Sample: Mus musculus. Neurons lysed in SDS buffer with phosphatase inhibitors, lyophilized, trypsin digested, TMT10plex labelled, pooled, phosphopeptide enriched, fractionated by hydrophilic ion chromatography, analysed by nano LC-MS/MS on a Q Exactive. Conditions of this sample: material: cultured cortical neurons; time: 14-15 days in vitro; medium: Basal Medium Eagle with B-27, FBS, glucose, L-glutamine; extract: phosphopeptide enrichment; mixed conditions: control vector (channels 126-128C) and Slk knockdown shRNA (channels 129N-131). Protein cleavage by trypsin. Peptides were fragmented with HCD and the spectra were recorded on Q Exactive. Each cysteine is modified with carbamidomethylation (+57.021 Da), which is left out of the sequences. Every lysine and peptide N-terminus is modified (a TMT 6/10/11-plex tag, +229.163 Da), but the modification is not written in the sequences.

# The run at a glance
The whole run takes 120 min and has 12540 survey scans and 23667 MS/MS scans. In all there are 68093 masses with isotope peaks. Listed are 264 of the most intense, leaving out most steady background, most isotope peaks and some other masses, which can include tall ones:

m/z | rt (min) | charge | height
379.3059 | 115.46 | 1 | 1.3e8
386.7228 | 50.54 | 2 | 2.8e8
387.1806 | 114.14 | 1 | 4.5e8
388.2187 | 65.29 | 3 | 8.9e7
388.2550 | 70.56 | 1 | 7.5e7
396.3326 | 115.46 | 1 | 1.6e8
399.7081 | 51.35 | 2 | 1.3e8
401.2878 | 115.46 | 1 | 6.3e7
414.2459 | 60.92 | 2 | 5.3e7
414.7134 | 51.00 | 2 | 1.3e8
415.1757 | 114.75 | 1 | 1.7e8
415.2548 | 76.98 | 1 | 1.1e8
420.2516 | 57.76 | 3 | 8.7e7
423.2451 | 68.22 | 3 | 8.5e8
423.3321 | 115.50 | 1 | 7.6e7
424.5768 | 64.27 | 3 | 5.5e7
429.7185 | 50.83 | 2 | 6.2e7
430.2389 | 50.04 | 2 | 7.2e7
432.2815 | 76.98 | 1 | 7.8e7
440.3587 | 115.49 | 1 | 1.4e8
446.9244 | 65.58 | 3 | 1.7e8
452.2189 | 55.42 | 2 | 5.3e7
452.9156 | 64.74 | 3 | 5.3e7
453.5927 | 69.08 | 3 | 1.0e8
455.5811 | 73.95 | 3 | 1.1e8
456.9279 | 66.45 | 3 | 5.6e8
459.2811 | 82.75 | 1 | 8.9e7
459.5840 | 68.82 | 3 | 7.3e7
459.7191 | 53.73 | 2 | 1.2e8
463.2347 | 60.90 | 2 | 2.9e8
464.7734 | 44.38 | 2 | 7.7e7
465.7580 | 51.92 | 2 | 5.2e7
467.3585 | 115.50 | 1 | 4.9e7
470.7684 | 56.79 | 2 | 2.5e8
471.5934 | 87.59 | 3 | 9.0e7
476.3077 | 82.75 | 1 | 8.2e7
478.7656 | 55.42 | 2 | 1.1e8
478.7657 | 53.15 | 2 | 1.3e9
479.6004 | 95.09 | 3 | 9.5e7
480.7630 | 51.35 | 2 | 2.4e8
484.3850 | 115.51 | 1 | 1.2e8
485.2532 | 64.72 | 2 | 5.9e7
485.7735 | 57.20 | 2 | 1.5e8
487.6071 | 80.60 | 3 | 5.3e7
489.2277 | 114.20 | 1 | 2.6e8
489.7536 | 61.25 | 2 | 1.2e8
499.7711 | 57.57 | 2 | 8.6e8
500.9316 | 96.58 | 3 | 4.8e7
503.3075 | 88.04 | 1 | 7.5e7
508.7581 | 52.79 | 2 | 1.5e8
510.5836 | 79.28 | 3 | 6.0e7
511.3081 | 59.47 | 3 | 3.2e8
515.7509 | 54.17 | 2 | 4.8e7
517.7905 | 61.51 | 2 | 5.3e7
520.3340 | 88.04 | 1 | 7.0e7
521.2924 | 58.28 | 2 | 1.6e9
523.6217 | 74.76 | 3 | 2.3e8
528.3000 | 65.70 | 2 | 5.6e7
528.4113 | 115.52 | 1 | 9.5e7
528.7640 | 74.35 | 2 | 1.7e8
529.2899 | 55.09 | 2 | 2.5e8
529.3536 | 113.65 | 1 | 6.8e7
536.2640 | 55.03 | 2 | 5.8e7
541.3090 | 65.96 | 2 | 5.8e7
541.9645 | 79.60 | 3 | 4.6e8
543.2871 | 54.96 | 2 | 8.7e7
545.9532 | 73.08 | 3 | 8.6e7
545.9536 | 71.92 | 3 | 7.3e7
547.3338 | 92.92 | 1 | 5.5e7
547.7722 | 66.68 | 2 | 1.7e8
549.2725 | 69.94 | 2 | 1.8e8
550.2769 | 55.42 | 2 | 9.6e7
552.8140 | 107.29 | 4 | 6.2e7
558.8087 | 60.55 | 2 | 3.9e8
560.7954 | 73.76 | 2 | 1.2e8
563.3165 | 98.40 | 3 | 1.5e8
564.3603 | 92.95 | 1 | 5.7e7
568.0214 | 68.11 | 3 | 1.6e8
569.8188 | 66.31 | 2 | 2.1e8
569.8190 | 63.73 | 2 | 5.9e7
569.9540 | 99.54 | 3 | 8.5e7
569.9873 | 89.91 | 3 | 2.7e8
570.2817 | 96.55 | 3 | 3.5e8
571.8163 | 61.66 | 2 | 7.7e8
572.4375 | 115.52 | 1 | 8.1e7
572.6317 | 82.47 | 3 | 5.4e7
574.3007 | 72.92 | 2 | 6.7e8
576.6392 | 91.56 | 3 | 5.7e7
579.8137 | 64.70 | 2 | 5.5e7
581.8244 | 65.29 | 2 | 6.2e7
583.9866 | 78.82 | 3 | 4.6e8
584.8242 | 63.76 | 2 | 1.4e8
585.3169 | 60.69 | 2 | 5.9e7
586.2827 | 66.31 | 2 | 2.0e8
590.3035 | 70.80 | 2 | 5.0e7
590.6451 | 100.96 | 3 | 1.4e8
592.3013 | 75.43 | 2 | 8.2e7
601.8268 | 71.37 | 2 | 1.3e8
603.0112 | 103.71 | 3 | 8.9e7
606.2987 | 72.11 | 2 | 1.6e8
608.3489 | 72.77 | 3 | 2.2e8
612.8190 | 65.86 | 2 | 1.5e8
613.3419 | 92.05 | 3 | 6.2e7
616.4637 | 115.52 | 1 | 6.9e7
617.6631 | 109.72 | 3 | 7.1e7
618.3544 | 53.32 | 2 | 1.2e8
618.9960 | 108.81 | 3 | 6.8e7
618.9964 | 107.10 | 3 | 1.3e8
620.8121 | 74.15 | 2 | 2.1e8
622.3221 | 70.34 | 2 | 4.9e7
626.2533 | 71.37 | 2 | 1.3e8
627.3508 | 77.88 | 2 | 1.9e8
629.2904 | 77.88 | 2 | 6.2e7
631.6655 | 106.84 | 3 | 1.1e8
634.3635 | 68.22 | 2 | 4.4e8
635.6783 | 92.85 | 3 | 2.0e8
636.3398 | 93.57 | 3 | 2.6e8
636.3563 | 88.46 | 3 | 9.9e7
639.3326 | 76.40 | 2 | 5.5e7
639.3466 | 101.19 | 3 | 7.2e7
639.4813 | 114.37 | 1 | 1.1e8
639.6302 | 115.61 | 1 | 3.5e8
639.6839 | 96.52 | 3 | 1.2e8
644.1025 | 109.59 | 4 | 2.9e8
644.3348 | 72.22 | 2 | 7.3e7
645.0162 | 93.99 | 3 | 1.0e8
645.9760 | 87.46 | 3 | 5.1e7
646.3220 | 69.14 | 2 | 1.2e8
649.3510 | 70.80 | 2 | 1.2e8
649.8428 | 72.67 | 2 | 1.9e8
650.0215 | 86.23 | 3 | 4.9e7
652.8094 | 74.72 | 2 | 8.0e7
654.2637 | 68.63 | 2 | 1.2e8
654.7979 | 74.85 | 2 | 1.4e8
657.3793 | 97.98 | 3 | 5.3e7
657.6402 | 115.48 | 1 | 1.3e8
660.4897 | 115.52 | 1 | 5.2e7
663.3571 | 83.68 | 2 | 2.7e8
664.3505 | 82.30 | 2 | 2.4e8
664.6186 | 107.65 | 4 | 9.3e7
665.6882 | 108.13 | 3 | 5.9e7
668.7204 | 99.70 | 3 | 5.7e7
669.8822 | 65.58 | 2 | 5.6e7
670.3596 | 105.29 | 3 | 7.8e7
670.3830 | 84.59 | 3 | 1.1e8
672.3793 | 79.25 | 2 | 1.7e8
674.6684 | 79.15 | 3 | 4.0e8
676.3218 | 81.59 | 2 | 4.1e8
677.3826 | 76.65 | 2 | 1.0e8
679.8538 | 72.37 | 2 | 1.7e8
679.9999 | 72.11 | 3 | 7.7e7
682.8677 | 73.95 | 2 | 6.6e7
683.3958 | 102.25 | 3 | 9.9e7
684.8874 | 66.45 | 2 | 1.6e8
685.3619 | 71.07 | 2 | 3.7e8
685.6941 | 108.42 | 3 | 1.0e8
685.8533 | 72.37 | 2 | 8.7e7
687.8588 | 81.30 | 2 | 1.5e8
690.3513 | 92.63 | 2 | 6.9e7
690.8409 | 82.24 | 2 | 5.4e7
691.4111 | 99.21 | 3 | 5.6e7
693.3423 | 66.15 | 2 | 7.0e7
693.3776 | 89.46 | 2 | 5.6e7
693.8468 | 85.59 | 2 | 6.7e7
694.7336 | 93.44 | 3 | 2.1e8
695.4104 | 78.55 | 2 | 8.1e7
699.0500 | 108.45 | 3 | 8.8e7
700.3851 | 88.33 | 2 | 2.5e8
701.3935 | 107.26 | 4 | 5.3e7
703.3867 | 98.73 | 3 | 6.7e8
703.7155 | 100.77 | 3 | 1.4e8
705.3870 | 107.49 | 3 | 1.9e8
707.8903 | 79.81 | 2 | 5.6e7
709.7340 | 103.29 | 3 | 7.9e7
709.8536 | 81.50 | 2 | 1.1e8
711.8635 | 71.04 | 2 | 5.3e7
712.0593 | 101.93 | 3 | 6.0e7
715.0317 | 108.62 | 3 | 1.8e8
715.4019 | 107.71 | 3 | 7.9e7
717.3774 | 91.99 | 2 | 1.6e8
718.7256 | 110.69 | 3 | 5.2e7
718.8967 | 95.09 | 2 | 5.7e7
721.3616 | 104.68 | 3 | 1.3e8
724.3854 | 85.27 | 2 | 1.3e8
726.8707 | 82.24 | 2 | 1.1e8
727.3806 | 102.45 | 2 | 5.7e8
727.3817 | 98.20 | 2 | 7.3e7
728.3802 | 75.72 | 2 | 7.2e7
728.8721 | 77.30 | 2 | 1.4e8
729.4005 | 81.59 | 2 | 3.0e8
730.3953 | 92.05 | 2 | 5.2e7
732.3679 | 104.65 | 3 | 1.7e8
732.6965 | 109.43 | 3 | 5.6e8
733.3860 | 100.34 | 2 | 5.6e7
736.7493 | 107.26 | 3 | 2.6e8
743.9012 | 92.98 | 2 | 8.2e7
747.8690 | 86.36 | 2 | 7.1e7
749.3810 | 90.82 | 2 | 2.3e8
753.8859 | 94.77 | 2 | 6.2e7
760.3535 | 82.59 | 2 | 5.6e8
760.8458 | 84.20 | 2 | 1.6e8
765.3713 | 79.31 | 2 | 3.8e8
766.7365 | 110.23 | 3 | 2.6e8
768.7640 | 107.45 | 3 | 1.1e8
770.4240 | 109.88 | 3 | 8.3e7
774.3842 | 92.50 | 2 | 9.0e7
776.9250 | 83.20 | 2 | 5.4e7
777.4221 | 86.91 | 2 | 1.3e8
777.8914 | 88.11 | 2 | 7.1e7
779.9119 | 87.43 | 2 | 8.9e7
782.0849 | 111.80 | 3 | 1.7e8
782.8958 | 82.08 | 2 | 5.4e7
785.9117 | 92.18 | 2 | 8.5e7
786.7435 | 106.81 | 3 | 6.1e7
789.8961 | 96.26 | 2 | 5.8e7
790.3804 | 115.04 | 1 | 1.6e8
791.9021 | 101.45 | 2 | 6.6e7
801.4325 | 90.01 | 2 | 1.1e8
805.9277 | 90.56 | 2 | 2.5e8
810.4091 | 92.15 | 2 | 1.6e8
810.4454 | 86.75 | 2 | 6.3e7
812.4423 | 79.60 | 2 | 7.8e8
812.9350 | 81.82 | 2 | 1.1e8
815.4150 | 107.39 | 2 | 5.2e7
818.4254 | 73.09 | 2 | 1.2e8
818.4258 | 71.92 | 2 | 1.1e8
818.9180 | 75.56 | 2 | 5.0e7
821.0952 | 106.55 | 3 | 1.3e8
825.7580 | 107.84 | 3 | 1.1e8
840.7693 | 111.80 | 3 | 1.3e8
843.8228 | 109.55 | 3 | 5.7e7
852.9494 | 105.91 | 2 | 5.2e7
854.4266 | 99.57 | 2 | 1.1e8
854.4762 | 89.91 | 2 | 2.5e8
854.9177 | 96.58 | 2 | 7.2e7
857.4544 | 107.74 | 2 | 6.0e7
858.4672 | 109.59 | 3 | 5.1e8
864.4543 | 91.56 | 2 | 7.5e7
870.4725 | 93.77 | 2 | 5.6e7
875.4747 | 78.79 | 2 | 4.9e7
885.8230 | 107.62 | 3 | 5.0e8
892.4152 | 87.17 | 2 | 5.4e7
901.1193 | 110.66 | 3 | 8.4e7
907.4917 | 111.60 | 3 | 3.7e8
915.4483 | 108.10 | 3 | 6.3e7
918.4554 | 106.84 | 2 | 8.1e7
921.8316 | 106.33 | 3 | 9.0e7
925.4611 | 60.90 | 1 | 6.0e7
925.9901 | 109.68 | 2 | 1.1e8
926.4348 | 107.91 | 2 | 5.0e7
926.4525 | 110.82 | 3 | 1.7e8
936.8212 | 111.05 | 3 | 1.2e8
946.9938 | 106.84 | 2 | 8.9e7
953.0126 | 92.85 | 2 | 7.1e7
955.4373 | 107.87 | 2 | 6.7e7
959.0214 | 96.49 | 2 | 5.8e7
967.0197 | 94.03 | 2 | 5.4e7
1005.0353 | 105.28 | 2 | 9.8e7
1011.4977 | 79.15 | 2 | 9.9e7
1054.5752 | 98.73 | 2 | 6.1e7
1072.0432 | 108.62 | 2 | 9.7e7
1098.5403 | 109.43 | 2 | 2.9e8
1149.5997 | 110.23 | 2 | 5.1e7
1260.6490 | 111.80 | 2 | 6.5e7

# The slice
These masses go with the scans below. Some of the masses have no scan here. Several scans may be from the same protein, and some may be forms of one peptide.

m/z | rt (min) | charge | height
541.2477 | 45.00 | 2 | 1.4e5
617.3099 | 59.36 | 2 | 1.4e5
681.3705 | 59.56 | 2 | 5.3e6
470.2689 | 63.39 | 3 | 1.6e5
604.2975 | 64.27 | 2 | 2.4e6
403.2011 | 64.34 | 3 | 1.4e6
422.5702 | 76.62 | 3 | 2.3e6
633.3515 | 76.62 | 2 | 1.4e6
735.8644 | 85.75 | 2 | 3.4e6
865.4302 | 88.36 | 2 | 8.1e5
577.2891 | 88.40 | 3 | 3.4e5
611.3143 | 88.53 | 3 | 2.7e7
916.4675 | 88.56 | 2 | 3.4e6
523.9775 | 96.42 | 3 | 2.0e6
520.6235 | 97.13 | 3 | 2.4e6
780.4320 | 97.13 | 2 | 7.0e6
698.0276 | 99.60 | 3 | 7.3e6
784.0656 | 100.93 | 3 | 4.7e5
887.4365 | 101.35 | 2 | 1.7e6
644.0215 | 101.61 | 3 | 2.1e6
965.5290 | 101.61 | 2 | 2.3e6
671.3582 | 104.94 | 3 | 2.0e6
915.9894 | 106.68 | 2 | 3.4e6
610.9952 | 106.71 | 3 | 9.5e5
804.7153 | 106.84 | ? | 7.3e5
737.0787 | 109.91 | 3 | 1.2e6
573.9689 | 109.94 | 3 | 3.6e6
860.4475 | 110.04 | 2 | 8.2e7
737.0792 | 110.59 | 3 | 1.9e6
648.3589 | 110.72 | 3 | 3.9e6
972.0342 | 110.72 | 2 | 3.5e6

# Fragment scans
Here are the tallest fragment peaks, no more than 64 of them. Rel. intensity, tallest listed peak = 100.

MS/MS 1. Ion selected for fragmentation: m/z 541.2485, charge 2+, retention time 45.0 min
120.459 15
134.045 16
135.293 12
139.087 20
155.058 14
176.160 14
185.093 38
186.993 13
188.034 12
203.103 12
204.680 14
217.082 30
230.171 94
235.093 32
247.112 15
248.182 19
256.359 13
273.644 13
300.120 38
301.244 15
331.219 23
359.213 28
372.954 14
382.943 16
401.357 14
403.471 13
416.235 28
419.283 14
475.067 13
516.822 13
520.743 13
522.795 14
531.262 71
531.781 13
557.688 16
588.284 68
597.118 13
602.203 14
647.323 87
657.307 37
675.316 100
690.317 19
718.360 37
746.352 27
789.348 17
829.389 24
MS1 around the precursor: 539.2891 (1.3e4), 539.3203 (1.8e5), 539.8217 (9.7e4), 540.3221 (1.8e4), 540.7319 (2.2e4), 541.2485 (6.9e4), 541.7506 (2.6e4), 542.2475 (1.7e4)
Top candidate: EGDGSATTD
ID confidence: 99%
Other contenders: none found
From: Neuromodulin (Gap43, P06837)
Annotation: y1 134.045, internal TT-H2O 185.093, internal TT 203.103, y2-H2O 217.082, cleaved tag 230.171, y2 235.093, a1 331.219, b1 359.213, b2 416.235, b3 531.262, b4 588.284, a5 647.323, b5-H2O 657.307, b5 675.316, a6 718.360, b6 746.352, b7-H2O 829.389

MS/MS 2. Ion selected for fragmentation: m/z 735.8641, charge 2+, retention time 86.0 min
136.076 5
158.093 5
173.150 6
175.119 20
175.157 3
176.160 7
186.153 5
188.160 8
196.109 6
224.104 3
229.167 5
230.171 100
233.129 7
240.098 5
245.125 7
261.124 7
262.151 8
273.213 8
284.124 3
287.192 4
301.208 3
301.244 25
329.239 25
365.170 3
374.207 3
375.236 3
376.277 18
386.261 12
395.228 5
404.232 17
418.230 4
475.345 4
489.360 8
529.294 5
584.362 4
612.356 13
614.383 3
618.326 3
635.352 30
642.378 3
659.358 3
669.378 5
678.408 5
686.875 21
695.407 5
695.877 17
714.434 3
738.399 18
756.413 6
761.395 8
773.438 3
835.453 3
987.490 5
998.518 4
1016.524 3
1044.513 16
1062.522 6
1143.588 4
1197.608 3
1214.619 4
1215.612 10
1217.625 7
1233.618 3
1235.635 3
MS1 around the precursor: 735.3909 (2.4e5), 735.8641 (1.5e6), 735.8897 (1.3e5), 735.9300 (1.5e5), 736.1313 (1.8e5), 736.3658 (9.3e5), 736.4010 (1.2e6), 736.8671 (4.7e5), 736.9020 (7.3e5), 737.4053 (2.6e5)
Top candidate: VGPEGS(+79.97)PYLSR
ID confidence: 99%
Other contenders: none found
From: PDZ domain-containing protein 4 (Pdzd4, Q9QY39)
Annotation: immonium Y 136.076, y1-NH3 158.093, y1 175.119, cleaved tag 230.171, internal PY-CO 233.129, y2-NH3 245.125, internal PY 261.124, y2 262.151, internal GPE 284.124, a1 301.244, b1 329.239, internal PYL 374.207, y3 375.236, b2 386.261, a4 584.362, b4 612.356, y5-NH3 618.326, y5 635.352, b5 669.378, precursor-H3PO4^2 686.875, b6-H3PO4 738.399, y7-H3PO4 761.395, b7-H3PO4 835.453, y9-H3PO4 987.490, b8-H3PO4 998.518, y10-H3PO4 1044.513

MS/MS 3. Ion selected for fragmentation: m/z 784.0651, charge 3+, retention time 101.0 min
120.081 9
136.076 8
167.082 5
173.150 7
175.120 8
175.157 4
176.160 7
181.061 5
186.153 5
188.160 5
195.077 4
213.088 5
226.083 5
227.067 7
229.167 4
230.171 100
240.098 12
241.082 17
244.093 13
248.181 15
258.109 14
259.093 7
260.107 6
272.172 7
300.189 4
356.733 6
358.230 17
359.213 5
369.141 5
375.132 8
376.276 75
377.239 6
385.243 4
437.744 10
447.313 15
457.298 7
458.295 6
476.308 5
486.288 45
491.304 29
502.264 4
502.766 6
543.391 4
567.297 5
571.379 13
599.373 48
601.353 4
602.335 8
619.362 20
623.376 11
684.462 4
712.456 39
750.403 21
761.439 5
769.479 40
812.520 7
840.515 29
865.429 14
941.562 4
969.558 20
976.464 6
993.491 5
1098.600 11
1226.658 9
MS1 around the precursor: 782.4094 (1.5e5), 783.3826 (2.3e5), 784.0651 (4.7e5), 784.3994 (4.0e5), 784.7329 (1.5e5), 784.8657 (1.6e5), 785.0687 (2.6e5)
Top candidate: QQLLGAEEQMQDMQDK
ID confidence: 99%
Other contenders: none found
From: Coiled-coil domain-containing protein 136 (Ccdc136, Q3TVA9)
Annotation: cleaved tag 230.171, internal EQ-H2O 240.098, internal EE-H2O 241.082, internal QD 244.093, internal EQ 258.109, internal EE 259.093, internal QM 260.107, b1 358.230, internal MQD 375.132, y1 376.276, a2 458.295, b2 486.288, y2 491.304, a3 571.379, b3 599.373, y3-H2O 601.353, y3-NH3 602.335, y3 619.362, a4 684.462, b4 712.456, y4 750.403, b5 769.479, a6 812.520, b6 840.515, y5 865.429, a7 941.562, b7 969.558, y6-NH3 976.464, y6 993.491, b8 1098.600, b9 1226.658

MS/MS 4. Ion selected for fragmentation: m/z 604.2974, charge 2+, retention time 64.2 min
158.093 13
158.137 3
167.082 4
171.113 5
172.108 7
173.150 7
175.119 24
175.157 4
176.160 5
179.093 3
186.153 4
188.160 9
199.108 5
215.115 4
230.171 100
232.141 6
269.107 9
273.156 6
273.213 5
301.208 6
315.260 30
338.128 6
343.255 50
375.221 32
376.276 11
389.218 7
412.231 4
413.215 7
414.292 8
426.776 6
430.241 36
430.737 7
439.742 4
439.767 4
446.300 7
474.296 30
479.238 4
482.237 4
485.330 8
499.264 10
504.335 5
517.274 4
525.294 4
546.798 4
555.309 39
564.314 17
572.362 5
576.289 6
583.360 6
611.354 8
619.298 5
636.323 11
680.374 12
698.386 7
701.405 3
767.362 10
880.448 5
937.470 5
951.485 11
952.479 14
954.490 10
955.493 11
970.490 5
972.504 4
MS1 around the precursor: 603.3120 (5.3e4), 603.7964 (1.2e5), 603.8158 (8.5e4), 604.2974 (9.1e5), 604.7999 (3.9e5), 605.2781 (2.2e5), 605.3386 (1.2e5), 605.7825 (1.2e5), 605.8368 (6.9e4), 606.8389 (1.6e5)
Top candidate: LMHS(+79.97)PTGR
ID confidence: 99%
Other contenders: none found
From: Regulator of G-protein signaling 19 (Rgs19, Q9CX84)
Annotation: y1-NH3 158.093, internal PT-CO 171.113, y1 175.119, internal PT 199.108, y2-NH3 215.115, cleaved tag 230.171, y2 232.141, internal MH 269.107, a1 315.260, b1 343.255, b5-H3PO4^2 389.218, y4-H2O 412.231, y4-NH3 413.215, y4 430.241, b6-H3PO4^2 439.742, a2 446.300, b2 474.296, y5-H3PO4 499.264, precursor-H3PO4^2 555.309, a3 583.360, b3 611.354, y6-H3PO4 636.323, b4-H3PO4 680.374, y7-H3PO4 767.362

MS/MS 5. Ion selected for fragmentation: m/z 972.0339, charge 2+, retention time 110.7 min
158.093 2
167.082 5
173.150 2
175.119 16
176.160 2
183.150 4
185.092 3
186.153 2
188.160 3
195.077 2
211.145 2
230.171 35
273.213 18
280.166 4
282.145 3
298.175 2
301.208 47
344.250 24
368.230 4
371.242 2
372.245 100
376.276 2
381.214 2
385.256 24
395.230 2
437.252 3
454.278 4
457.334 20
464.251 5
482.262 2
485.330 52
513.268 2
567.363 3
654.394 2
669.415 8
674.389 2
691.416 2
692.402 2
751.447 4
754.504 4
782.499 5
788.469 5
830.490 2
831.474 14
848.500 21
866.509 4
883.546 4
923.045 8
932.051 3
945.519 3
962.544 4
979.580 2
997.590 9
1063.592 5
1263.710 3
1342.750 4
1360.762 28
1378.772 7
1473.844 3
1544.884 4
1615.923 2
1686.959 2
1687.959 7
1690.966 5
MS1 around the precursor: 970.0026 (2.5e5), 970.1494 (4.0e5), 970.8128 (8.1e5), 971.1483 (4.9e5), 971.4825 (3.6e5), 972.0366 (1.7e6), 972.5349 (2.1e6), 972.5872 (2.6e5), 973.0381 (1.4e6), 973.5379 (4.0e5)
Top candidate: AALPSLTNPPSLS(+79.97)PIR
ID confidence: 98%
Other contenders: none found
From: Huntingtin (Htt, P42859)
Annotation: y1-NH3 158.093, internal PS-H2O 167.082, y1 175.119, internal LP-CO 183.150, internal PS 185.092, internal LP 211.145, cleaved tag 230.171, a1 273.213, internal LPS-H2O 280.166, internal PPS 282.145, internal LPS 298.175, b1 301.208, a2 344.250, y3-NH3 368.230, b2 372.245, y3 385.256, internal PPSL 395.230, y4-H3PO4 454.278, a3 457.334, b3 485.330, internal PSLTN 513.268, y5-H3PO4 567.363, y6-H3PO4 654.394, b5 669.415, y7-H3PO4 751.447, a6 754.504, b6 782.499, y8-H3PO4 848.500, b7 883.546, precursor-H3PO4^2 923.045, y9-H3PO4 962.544, b8-H2O 979.580, b8 997.590, y10-H3PO4 1063.592, y12-H3PO4 1263.710, y13-H3PO4 1360.762, y14-H3PO4 1473.844, y15-H3PO4 1544.884

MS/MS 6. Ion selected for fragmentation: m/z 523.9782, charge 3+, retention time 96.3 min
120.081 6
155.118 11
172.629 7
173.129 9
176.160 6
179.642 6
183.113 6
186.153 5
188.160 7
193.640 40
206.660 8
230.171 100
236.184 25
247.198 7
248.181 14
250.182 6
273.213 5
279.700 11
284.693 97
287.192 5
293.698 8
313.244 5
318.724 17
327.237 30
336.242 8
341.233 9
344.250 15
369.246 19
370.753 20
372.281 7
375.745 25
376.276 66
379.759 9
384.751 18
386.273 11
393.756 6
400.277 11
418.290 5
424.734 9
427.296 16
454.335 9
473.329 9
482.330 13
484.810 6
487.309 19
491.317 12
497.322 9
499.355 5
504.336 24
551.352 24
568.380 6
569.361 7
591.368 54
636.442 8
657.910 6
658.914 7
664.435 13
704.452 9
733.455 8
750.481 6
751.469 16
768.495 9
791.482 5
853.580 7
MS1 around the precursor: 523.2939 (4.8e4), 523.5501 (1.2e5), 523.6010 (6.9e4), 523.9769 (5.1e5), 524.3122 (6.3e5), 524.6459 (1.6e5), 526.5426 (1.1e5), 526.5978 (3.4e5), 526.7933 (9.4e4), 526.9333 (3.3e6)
Top candidate: RLS(+79.97)LSLSQK
ID confidence: 98%
Other contenders: none found
From: Striated muscle-specific serine/threonine-protein kinase (Speg, Q62407)
Annotation: b1^2 193.640, cleaved tag 230.171, b2^2 250.182, b3-H3PO4^2 284.693, b4-H3PO4^2 341.233, y1 376.276, b5-H3PO4^2 384.751, b1 386.273, b5-H2O^2 424.734, b2-NH3 482.330, b7-H3PO4^2 484.810, y2-NH3 487.309, precursor-H3PO4^3 491.317, b2 499.355, y2 504.336, b3-H3PO4 568.380, y3 591.368, y4 704.452, b5-H3PO4 768.495, y5 791.482

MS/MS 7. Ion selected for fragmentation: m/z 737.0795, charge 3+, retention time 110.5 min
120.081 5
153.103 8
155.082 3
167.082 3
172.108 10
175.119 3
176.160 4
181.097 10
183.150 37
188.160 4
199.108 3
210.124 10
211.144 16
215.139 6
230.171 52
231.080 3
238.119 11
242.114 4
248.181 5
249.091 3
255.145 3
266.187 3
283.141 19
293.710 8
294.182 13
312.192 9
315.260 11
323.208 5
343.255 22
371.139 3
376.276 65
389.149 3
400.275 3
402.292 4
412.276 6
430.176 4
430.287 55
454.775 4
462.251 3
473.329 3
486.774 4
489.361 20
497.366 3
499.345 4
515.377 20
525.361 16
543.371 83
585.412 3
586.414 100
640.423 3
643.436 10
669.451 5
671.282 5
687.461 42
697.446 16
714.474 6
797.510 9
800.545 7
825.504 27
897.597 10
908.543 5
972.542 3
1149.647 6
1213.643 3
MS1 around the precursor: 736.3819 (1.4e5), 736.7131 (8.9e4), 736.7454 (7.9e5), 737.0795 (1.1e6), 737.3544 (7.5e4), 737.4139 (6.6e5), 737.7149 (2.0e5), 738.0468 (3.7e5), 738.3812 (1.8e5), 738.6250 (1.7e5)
Top candidate: ISLPGQM(+15.99)TGT(+79.97)PITPLK at M+1
ID confidence: 80%
Other contenders: ISLPGQM(+15.99)T(+79.97)GTPITPLK at M+1 (20%)
These differ only in where the modification sits.
From: Golgi reassembly-stacking protein 2 (Gorasp2, Q99JX3)
Annotation (best match): internal PG 155.082, internal TP-H2O 181.097, internal LP-CO 183.150, internal TP 199.108, internal LP 211.144, internal IT 215.139, cleaved tag 230.171, internal M(+15.99)T-H2O 231.080, internal M(+15.99)T 249.091, internal PGQ 283.141, y3^2 293.710, internal PIT-H2O 294.182, internal PIT 312.192, a1 315.260, b1 343.255, y1 376.276, a2 402.292, b2-H2O 412.276, internal PGQM(+15.99) 430.176, b2 430.287, y2 489.361, a3 515.377, b3-H2O 525.361, b3 543.371, y3 586.414, b4 640.423, y4-H2O 669.451, y4 687.461, b5 697.446, a6 797.510, y5 800.545, b6 825.504, y6 897.597, b7-CH4SO 908.543, b7 972.542, b10-H3PO4 1213.643

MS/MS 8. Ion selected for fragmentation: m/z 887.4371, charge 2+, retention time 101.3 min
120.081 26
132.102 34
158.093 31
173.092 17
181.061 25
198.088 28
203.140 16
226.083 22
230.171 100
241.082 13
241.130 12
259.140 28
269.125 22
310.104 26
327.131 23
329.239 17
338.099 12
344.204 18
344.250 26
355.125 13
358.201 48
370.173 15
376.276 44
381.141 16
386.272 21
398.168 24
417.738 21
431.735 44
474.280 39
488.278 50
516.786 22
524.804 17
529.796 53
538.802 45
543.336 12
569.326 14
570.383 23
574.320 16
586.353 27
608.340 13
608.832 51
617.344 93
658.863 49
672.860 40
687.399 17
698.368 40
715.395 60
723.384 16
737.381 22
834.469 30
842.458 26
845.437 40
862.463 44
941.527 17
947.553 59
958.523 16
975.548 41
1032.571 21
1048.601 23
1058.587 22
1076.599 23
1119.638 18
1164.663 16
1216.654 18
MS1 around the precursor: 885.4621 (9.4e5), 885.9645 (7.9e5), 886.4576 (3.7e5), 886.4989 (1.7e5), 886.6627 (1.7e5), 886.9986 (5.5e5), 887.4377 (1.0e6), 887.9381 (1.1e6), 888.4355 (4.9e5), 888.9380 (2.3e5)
Top candidate: RAEEFLTAS(+79.97)QEAL
ID confidence: 99%
Other contenders: none found
From: Serine/threonine-protein phosphatase 2A 56 kDa regulatory subunit (Ppp2r5d, Q7TNL5)
Annotation: immonium F 120.081, y1 132.102, y2 203.140, cleaved tag 230.171, b1 386.272, b6^2 488.278, b7-H2O^2 529.796, b7^2 538.802, b3-NH3 569.326, b8^2 574.320, b3 586.353, b9-H3PO4^2 608.832, b10-H3PO4^2 672.860, a4 687.399, b4-NH3 698.368, b4 715.395, b11-H3PO4^2 737.381, a5 834.469, b5-NH3 845.437, b5 862.463, a6 947.553, b6-NH3 958.523, b6 975.548, a7 1048.601, b7-H2O 1058.587, b7 1076.599, b9-H3PO4 1216.654

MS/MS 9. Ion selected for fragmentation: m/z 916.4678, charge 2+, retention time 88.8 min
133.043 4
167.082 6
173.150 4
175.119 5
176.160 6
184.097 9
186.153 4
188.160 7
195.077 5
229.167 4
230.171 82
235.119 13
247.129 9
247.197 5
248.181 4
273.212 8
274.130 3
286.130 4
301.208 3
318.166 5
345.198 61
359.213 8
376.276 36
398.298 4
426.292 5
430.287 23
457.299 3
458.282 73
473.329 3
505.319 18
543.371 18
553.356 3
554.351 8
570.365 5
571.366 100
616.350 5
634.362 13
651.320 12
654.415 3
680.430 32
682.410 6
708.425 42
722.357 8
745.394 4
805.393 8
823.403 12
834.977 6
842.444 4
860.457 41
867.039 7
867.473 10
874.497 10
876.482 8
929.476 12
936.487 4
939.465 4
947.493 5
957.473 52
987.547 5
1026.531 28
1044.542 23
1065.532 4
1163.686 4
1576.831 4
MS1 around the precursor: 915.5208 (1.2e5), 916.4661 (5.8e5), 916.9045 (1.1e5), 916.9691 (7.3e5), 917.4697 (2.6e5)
Top candidate: DLLHPS(+79.97)PEEEK
ID confidence: 99%
Other contenders: none found
From: Small ribosomal subunit protein eS27 (Rps27, Q6ZWU9)
Annotation: cleaved tag 230.171, internal HP 235.119, b1 345.198, y1 376.276, a2 430.287, b2 458.282, y2 505.319, a3 543.371, b3-H2O 553.356, b3 571.366, y3-H2O 616.350, y3 634.362, a4 680.430, b4 708.425, y4-H2O 745.394, y5-H2O 842.444, y5 860.457, precursor-H3PO4^2 867.473, b6-H3PO4 874.497, y6-H3PO4 929.476, y7-H3PO4 1026.531

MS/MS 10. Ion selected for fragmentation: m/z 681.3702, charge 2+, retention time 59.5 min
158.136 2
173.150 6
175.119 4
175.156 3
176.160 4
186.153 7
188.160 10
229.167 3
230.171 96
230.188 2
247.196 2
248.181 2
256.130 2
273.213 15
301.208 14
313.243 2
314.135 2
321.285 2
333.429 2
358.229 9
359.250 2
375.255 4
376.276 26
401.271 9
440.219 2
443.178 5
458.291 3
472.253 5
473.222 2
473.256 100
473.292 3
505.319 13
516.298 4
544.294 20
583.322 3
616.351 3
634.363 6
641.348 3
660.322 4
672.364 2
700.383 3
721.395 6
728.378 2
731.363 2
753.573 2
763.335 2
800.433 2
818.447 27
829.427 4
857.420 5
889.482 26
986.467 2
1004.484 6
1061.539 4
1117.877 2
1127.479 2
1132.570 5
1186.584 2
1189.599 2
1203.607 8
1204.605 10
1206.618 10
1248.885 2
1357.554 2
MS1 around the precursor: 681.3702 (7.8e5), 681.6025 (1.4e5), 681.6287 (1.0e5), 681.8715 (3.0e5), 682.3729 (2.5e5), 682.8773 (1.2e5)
Top candidate: AGDAPSEEK
ID confidence: 99%
Other contenders: none found
From: Neuromodulin (Gap43, P06837)
Annotation: cleaved tag 230.171, internal APS 256.130, a1 273.213, b1 301.208, internal PSE 314.135, b2 358.229, y1-NH3 359.250, y1 376.276, internal PSEE 443.178, b3 473.256, y2 505.319, a4 516.298, b4 544.294, y3-H2O 616.351, y3 634.363, b5 641.348, precursor-H2O^2 672.364, a6 700.383, y4 721.395, b6 728.378, y5-H2O 800.433, y5 818.447, a7 829.427, b7 857.420, y6 889.482, b8 986.467, y8 1061.539

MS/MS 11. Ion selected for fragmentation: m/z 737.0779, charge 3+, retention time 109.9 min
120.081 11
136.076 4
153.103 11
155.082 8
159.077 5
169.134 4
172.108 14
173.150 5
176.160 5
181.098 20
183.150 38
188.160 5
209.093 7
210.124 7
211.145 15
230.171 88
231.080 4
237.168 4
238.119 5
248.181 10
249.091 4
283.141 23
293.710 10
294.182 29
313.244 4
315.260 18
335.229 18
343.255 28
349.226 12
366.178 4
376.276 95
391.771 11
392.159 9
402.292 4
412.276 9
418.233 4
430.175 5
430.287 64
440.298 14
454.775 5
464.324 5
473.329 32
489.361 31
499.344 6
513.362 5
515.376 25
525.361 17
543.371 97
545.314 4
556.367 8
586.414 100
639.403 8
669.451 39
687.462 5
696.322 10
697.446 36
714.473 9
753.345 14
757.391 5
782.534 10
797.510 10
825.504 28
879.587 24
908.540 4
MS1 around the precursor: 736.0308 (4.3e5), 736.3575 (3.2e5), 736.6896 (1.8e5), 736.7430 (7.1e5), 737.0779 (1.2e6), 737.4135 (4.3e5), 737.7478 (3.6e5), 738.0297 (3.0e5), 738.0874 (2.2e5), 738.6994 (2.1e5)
Top candidate: ISLPGQM(+15.99)TGTPIT(+79.97)PLK at M+1
ID confidence: 98%
Other contenders: none found
From: Golgi reassembly-stacking protein 2 (Gorasp2, Q99JX3)
Annotation: internal PG 155.082, internal TG 159.077, internal LP-CO 183.150, internal LP 211.145, cleaved tag 230.171, internal M(+15.99)T-H2O 231.080, internal M(+15.99)T 249.091, internal PGQ 283.141, y3^2 293.710, a1 315.260, y4-H3PO4^2 335.229, b1 343.255, y1 376.276, y5-H3PO4^2 391.771, internal PIT(+79.97) 392.159, a2 402.292, b2-H2O 412.276, internal PGQM(+15.99) 430.175, b2 430.287, y6-H3PO4^2 440.298, y2 489.361, a3 515.376, b3-H2O 525.361, b3 543.371, y3 586.414, y4-H3PO4 669.451, b5 697.446, y5-H3PO4 782.534, a6 797.510, b6 825.504, y6-H3PO4 879.587, b7-CH4SO 908.540

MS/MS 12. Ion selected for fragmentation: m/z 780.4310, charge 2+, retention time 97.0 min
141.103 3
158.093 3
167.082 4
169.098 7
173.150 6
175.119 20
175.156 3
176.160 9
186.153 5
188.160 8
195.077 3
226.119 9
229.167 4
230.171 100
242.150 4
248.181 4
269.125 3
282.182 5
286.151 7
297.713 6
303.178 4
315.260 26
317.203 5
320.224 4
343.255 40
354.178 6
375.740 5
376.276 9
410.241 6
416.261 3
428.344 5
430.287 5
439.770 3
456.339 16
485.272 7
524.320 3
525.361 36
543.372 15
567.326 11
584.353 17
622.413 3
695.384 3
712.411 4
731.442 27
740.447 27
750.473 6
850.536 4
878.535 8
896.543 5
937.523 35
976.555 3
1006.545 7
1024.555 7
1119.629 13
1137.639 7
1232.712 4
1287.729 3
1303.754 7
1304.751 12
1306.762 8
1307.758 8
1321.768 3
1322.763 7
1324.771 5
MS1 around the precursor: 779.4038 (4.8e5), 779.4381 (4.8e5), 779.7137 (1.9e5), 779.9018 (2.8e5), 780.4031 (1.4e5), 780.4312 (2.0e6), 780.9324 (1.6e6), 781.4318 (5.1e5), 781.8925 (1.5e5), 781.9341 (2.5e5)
Top candidate: LLS(+79.97)PQQPALQR
ID confidence: 99%
Other contenders: none found
From: Myocyte-specific enhancer factor 2D (Mef2d, Q63943)
Annotation: internal PA-CO 141.103, y1-NH3 158.093, internal PA 169.098, y1 175.119, internal PQ 226.119, cleaved tag 230.171, internal LQ 242.150, internal PAL 282.182, y2-NH3 286.151, y2 303.178, a1 315.260, b1 343.255, internal PQQ 354.178, internal QPAL 410.241, y3 416.261, a2 428.344, b2 456.339, b3-H3PO4 525.361, y5-NH3 567.326, y5 584.353, b4-H3PO4 622.413, y6-NH3 695.384, y6 712.411, precursor-H3PO4^2 731.442, b5-H3PO4 750.473, b6-H3PO4 878.535, y8 937.523, y9-H3PO4 1006.545, y10-H3PO4 1119.629

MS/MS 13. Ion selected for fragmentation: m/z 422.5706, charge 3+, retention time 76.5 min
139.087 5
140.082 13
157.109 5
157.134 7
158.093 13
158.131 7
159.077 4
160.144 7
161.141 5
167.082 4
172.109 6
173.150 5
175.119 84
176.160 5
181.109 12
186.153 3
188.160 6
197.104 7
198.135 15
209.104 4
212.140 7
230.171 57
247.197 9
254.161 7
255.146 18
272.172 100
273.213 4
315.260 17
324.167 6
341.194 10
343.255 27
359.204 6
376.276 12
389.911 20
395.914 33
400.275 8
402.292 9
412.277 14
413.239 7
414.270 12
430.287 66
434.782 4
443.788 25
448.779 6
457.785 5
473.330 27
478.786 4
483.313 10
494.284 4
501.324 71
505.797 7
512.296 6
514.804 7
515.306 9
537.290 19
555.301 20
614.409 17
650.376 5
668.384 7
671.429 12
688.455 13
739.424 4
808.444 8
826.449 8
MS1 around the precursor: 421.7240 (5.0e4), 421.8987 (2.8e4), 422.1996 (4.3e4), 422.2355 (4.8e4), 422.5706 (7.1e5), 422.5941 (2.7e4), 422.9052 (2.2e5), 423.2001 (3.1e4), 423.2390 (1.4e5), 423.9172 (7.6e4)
Top candidate: LSALGRS(+79.97)PR
ID confidence: 98%
Other contenders: none found
From: Striated muscle-specific serine/threonine-protein kinase (Speg, Q62407)
Annotation: y1-H2O 157.109, y1-NH3 158.093, internal SA 159.077, y1 175.119, cleaved tag 230.171, y2-H2O 254.161, y2-NH3 255.146, y2 272.172, a1 315.260, y3-H3PO4 341.194, b1 343.255, precursor-H3PO4^3 389.911, a2 402.292, b2-H2O 412.277, y8-H3PO4^2 413.239, b6^2 414.270, b2 430.287, b7-H3PO4^2 448.779, a3 473.330, b3-H2O 483.313, b3 501.324, b8-H2O^2 537.290, b4 614.409, b5 671.429

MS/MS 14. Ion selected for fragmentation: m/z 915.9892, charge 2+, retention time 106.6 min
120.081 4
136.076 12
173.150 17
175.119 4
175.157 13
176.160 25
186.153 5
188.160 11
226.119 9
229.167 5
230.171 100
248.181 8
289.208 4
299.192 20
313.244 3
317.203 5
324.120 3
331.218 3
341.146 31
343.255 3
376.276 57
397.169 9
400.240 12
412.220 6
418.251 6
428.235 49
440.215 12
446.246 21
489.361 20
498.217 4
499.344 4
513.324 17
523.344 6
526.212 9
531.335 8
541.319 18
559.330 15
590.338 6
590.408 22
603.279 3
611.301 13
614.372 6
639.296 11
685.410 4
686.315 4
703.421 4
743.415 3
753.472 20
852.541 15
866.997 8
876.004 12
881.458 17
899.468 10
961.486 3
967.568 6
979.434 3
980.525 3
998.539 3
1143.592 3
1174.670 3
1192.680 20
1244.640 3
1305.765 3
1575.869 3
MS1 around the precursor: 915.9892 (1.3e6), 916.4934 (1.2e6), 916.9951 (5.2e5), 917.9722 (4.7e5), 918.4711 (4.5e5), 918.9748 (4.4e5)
Top candidate: S(+79.97)ELPQDVYTIK
ID confidence: 99%
Other contenders: none found
From: Serine/threonine-protein phosphatase 2A 56 kDa regulatory subunit (Ppp2r5d, Q7TNL5)
Annotation: immonium Y 136.076, internal PQ 226.119, cleaved tag 230.171, internal PQD 341.146, y1 376.276, b1 397.169, b2-H3PO4 428.235, internal PQDV 440.215, y2 489.361, a2 498.217, b2 526.212, b3-H3PO4 541.319, y3 590.408, internal PQDVY 603.279, a3 611.301, b3 639.296, y4 753.472, y5 852.541, precursor-H3PO4^2 866.997, b6-H3PO4 881.458, y6 967.568, b6 979.434, b7-H3PO4 980.525, b8-H3PO4 1143.592, y8-H2O 1174.670, y8 1192.680, b9-H3PO4 1244.640, y9 1305.765

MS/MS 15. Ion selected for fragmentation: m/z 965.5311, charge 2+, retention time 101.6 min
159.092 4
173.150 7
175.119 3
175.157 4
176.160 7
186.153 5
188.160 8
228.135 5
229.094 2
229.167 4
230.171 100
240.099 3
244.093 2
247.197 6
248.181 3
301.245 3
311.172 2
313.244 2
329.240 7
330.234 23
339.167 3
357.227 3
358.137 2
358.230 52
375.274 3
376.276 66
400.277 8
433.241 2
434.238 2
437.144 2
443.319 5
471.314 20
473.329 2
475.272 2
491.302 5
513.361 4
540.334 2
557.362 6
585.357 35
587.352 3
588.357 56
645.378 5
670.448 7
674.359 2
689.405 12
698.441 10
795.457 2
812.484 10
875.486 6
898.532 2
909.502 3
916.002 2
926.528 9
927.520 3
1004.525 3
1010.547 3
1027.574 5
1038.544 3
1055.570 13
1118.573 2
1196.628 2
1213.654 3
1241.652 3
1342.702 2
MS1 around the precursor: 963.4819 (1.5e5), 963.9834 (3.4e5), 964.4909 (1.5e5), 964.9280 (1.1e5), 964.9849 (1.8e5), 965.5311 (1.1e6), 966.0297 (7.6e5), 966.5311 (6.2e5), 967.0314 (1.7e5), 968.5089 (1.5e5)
Top candidate: QLNLNNEWTPDK
ID confidence: 99%
Other contenders: none found
From: Volume-regulated anion channel subunit LRRC8C (Lrrc8c, Q8R502)
Annotation: immonium W 159.092, internal LN 228.135, internal NN 229.094, cleaved tag 230.171, internal NE 244.093, a1 330.234, internal NNE 358.137, b1 358.230, y1 376.276, a2 443.319, b2 471.314, y2 491.302, a3 557.362, b3 585.357, y3 588.357, a4 670.448, y4 689.405, b4 698.441, b5-NH3 795.457, b5 812.484, y5 875.486, a6 898.532, b6-NH3 909.502, b6 926.528, y6 1004.525, a7 1027.574, b7-NH3 1038.544, b7 1055.570, y7 1118.573, a8 1213.654, b8 1241.652, b9 1342.702

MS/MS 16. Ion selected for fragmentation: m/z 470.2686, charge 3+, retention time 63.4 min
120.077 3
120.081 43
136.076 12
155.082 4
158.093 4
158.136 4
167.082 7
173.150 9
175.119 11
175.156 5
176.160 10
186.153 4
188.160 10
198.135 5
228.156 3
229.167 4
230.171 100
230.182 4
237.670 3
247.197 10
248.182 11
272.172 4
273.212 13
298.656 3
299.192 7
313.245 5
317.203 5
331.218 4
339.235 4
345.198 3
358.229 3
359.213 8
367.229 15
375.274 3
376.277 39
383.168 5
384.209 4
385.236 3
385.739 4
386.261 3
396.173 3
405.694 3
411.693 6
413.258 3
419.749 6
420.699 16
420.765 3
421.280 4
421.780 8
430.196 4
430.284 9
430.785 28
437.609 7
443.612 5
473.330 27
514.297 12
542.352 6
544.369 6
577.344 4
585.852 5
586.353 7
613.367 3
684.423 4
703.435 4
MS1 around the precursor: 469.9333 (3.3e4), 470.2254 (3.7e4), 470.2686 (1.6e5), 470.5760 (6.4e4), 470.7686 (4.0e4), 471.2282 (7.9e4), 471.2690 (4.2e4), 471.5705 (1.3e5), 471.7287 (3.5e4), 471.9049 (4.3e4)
Top candidate: HFVRS(+79.97)PK
ID confidence: 99%
Other contenders: none found
From: Protein naked cuticle homolog 1 (Nkd1, Q99MH6)
Annotation: immonium F 120.081, cleaved tag 230.171, a1 339.235, b1 367.229, y1 376.277, b4^2 385.236, b5-H3PO4^2 419.749, precursor-H3PO4^3 437.609, y2 473.330, b2 514.297, y3-H3PO4 542.352, b3 613.367

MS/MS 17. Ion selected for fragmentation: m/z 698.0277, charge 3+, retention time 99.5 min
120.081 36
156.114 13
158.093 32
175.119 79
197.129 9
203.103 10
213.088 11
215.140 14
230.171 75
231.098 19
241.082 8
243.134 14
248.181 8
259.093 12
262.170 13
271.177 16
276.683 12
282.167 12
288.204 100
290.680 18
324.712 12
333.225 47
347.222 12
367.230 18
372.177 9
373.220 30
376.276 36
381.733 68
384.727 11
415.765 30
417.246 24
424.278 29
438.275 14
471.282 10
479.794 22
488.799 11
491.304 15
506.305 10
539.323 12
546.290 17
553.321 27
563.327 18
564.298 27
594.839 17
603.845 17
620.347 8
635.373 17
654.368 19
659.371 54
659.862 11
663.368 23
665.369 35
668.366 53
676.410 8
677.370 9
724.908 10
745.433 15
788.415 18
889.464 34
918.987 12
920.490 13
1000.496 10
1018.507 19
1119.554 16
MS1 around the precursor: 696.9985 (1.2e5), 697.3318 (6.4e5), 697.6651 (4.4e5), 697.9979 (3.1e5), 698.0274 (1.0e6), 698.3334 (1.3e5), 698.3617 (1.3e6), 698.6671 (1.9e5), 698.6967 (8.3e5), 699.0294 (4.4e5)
Top candidate: HRGLS(+79.97)LTETELEELR
ID confidence: 99%
Other contenders: none found
From: Coiled-coil domain-containing protein 136 (Ccdc136, Q3TVA9)
Annotation: y1-NH3 158.093, y1 175.119, internal LT-H2O 197.129, internal TE-CO 203.103, internal TE-H2O 213.088, internal LT 215.140, cleaved tag 230.171, internal TE 231.098, internal EE-H2O 241.082, internal EL 243.134, internal EE 259.093, b2^2 262.170, y2-NH3 271.177, b3-NH3^2 282.167, y2 288.204, b3^2 290.680, b4^2 347.222, b1 367.230, internal ELE 372.177, b5-H3PO4^2 381.733, y3 417.246, b6-H3PO4^2 438.275, b7-H3PO4^2 488.799, b2-NH3 506.305, y4 546.290, b8-H3PO4^2 553.321, b3-NH3 563.327, b9-H3PO4^2 603.845, y5 659.371, precursor-H3PO4^3 665.369, b10-H3PO4^2 668.366, b4-NH3 676.410, b11-H3PO4^2 724.908, y6 788.415, y7 889.464, y8-H2O 1000.496, y8 1018.507, y9 1119.554

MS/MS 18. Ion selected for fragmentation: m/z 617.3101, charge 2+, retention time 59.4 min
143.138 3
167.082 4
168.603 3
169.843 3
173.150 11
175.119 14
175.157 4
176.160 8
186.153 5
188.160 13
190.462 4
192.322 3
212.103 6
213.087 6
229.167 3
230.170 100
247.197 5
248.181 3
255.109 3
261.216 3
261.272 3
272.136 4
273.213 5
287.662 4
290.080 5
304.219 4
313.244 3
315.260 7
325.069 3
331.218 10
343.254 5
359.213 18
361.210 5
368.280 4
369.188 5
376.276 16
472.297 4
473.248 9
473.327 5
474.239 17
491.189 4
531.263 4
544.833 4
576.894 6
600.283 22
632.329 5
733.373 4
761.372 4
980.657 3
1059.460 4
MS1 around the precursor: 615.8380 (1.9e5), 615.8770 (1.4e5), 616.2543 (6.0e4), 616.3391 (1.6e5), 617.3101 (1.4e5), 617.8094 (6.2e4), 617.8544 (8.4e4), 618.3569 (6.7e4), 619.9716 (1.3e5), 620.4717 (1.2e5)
Top candidate: IECESPNR
ID confidence: 60%
Other contenders: none found
From: Phospholipid-transporting ATPase IA (Atp8a1, P70704), if the peptide is right
Annotation: y1 175.119, cleaved tag 230.170, y2-NH3 272.136, a1 315.260, b1 343.254, y3-NH3 369.188, b2 472.297, y4 473.248, b3 632.329, a4 733.373, b4 761.372

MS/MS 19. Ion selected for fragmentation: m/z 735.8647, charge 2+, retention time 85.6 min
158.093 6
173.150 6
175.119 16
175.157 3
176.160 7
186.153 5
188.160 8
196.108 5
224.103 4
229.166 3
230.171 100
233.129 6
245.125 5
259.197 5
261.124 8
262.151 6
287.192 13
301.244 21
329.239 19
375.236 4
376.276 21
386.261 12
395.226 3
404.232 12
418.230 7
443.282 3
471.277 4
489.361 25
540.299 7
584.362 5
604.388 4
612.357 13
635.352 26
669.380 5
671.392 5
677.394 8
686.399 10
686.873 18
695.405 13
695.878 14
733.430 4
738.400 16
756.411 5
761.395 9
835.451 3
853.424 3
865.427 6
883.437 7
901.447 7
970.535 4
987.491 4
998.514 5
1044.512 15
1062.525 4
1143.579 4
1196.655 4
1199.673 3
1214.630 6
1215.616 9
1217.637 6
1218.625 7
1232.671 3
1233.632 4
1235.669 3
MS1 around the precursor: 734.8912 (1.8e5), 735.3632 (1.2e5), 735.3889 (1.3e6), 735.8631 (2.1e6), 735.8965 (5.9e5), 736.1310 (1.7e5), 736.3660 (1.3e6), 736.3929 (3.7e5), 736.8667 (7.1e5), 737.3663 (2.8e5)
The same precursor as scan 2 and at about the same time. Recurring here: scan 2's b1, b2, b4, b5, y1, y2, y3 and y5.
Top candidate: VGPEGS(+79.97)PYLSR
ID confidence: 99%
Other contenders: none found
From: PDZ domain-containing protein 4 (Pdzd4, Q9QY39)
Annotation: y1-NH3 158.093, y1 175.119, cleaved tag 230.171, y2-NH3 245.125, y2 262.151, a1 301.244, b1 329.239, y3 375.236, b2 386.261, a4 584.362, b4 612.357, y5 635.352, b5 669.380, precursor-H3PO4^2 686.873, b6-H3PO4 738.400, y7-H3PO4 761.395, b7-H3PO4 835.451, y9-H3PO4 987.491, b8-H3PO4 998.514, y10-H3PO4 1044.512

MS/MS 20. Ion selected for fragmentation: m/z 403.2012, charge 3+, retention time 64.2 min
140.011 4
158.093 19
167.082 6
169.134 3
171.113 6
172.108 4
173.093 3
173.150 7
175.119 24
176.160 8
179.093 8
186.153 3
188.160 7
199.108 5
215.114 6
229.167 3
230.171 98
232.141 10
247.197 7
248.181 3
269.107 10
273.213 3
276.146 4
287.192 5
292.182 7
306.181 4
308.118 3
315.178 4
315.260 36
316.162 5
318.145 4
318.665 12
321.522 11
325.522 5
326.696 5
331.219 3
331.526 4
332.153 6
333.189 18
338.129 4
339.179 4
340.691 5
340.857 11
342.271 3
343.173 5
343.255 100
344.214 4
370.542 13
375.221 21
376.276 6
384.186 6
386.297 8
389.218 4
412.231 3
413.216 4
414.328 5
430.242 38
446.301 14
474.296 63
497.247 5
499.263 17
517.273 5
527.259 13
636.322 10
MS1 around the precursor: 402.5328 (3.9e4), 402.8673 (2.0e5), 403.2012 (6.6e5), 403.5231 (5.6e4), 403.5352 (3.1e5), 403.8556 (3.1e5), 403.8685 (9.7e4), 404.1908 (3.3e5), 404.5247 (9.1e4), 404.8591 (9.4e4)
Same neutral mass as scan 4, at another charge and at about the same time. Shared peaks include scan 4's b1, b2, y1, y2 and y4.
Top candidate: LMHS(+79.97)PTGR
ID confidence: 99%
Other contenders: none found
From: Regulator of G-protein signaling 19 (Rgs19, Q9CX84)
Annotation: y1-NH3 158.093, internal PT-CO 171.113, y1 175.119, internal PT 199.108, y2-NH3 215.114, cleaved tag 230.171, y2 232.141, internal MH 269.107, b3^2 306.181, y3-H2O 315.178, a1 315.260, y3-NH3 316.162, y6-H3PO4^2 318.665, y3 333.189, b4-H3PO4^2 340.691, b1 343.255, precursor-H3PO4^3 370.542, y7-H3PO4^2 384.186, b5-H3PO4^2 389.218, y4-H2O 412.231, y4-NH3 413.216, y4 430.242, a2 446.301, b2 474.296, y5-H3PO4 499.263, y6-H3PO4 636.322

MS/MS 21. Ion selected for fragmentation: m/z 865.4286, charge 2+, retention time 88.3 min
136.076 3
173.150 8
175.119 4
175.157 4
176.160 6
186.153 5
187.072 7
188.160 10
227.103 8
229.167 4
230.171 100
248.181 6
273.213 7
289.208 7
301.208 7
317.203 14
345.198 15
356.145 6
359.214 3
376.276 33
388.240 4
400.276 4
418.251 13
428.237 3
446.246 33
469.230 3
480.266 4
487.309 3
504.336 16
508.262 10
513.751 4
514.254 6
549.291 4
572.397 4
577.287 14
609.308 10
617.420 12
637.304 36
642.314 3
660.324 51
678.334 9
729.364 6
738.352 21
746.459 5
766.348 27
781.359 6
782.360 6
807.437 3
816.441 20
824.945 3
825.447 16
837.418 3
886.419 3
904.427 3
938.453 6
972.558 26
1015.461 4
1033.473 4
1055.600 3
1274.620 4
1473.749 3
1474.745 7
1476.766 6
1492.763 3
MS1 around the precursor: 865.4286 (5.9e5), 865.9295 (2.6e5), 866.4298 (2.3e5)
Top candidate: SEMT(+79.97)PEELQK
ID confidence: 99%
Other contenders: none found
From: Small nuclear ribonucleoprotein Sm D2 (Snrpd2, P62317)
Annotation: cleaved tag 230.171, a1 289.208, b1 317.203, internal PEE 356.145, y1 376.276, a2 418.251, b2-H2O 428.237, b2 446.246, internal PEEL 469.230, y2-NH3 487.309, y2 504.336, a3 549.291, b3 577.287, y3 617.420, b4-H3PO4 660.324, y4 746.459, precursor-H3PO4^2 816.441, b6-H3PO4 886.419, y6 972.558, b7-H3PO4 1015.461, y7-H3PO4 1055.600

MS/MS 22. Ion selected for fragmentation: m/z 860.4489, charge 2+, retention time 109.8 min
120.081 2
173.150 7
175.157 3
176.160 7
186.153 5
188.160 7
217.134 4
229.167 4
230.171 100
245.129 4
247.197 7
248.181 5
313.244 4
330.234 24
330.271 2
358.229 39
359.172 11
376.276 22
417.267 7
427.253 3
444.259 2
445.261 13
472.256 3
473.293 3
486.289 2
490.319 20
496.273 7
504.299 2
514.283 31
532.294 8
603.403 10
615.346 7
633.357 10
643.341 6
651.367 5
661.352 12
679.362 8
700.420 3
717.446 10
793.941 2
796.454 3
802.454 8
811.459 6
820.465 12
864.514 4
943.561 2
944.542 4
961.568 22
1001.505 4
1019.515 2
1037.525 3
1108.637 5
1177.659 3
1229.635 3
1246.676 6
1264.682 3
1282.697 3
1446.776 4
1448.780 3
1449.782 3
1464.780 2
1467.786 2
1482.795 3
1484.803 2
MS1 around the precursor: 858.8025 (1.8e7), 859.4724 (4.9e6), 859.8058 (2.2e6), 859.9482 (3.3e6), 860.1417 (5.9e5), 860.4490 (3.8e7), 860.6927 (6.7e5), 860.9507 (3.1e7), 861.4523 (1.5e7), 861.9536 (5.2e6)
Top candidate: QSS(+79.97)FPFNLNK
ID confidence: 99%
Other contenders: none found
From: Serine/threonine-protein phosphatase 2A 56 kDa regulatory subunit (Ppp2r5d, Q7TNL5)
Annotation: immonium F 120.081, internal FP-CO 217.134, cleaved tag 230.171, internal FP 245.129, a1 330.234, b1 358.229, internal PFN 359.172, y1 376.276, a2 417.267, b2-H2O 427.253, b2 445.261, internal PFNL 472.256, y2-NH3 473.293, y2 490.319, b3-H3PO4 514.283, y3 603.403, b4-H3PO4 661.352, y4-NH3 700.420, y4 717.446, precursor-H3PO4^2 811.459, y5 864.514, y6-NH3 944.542, y6 961.568, b7-H3PO4 1019.515, y7 1108.637, y8-H3PO4 1177.659, y9-H3PO4 1264.682

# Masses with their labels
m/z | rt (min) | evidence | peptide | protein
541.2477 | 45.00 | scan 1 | EGDGSATTD | Gap43
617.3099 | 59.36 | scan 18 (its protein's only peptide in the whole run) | IECESPNR (uncertain) | Atp8a1, if the peptide is right (rests on one peptide)
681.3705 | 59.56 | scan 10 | AGDAPSEEK | Gap43
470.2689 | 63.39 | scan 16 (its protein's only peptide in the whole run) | HFVRS(+79.97)PK | Nkd1 (rests on one peptide)
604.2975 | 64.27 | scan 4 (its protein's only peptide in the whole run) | LMHS(+79.97)PTGR | Rgs19 (rests on one peptide)
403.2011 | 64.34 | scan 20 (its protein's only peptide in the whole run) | LMHS(+79.97)PTGR | Rgs19 (rests on one peptide)
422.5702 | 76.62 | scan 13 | LSALGRS(+79.97)PR | Speg
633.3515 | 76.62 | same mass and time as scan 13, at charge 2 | LSALGRS(+79.97)PR | Speg
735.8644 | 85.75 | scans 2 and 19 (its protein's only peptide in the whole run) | VGPEGS(+79.97)PYLSR | Pdzd4 (rests on one peptide)
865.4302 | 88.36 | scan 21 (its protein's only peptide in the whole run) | SEMT(+79.97)PEELQK | Snrpd2 (rests on one peptide)
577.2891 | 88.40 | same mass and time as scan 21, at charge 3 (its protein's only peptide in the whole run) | SEMT(+79.97)PEELQK | Snrpd2 (rests on one peptide)
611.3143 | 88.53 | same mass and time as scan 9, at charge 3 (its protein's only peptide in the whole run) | DLLHPS(+79.97)PEEEK | Rps27 (rests on one peptide)
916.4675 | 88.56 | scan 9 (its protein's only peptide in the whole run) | DLLHPS(+79.97)PEEEK | Rps27 (rests on one peptide)
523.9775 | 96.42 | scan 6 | RLS(+79.97)LSLSQK | Speg
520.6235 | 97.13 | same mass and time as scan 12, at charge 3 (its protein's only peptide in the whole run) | LLS(+79.97)PQQPALQR | Mef2d (rests on one peptide)
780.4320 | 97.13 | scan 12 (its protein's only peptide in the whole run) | LLS(+79.97)PQQPALQR | Mef2d (rests on one peptide)
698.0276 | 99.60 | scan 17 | HRGLS(+79.97)LTETELEELR | Ccdc136
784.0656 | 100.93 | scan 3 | QQLLGAEEQMQDMQDK | Ccdc136
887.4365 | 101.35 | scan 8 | RAEEFLTAS(+79.97)QEAL | Ppp2r5d
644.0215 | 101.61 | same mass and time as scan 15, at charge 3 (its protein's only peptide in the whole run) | QLNLNNEWTPDK | Lrrc8c (rests on one peptide)
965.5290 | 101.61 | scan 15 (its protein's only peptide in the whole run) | QLNLNNEWTPDK | Lrrc8c (rests on one peptide)
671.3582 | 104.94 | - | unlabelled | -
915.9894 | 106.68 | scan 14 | S(+79.97)ELPQDVYTIK | Ppp2r5d
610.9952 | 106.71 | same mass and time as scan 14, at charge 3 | S(+79.97)ELPQDVYTIK | Ppp2r5d
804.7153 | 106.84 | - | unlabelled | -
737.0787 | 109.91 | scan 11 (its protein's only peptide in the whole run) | ISLPGQM(+15.99)TGTPIT(+79.97)PLK at M+1 | Gorasp2 (rests on one peptide)
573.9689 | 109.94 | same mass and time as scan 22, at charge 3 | QSS(+79.97)FPFNLNK | Ppp2r5d
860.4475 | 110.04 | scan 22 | QSS(+79.97)FPFNLNK | Ppp2r5d
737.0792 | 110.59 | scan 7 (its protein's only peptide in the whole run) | ISLPGQM(+15.99)TGT(+79.97)PITPLK at M+1 (site uncertain) | Gorasp2 (rests on one peptide)
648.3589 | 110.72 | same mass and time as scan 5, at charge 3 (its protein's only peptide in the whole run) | AALPSLTNPPSLS(+79.97)PIR | Htt (rests on one peptide)
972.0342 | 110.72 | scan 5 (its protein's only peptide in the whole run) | AALPSLTNPPSLS(+79.97)PIR | Htt (rests on one peptide)

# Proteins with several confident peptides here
- Scans 1 and 10: 2 peptides of Neuromodulin (Gap43, P06837). These scans cover residues 82-90 and 105-113 of its 227 residues.
- Scans 3 and 17: 2 peptides of Coiled-coil domain-containing protein 136 (Ccdc136, Q3TVA9). These scans cover residues 46-60 and 299-314 of its 1136 residues.
- Scans 6 and 13: 2 peptides of Striated muscle-specific serine/threonine-protein kinase (Speg, Q62407). These scans cover residues 388-396 and 2411-2419 of its 3262 residues.
- Scans 8, 14 and 22: 3 peptides of Serine/threonine-protein phosphatase 2A 56 kDa regulatory subunit (Ppp2r5d, Q7TNL5). These scans cover residues 80-89, 566-576 and 583-595 of its 595 residues.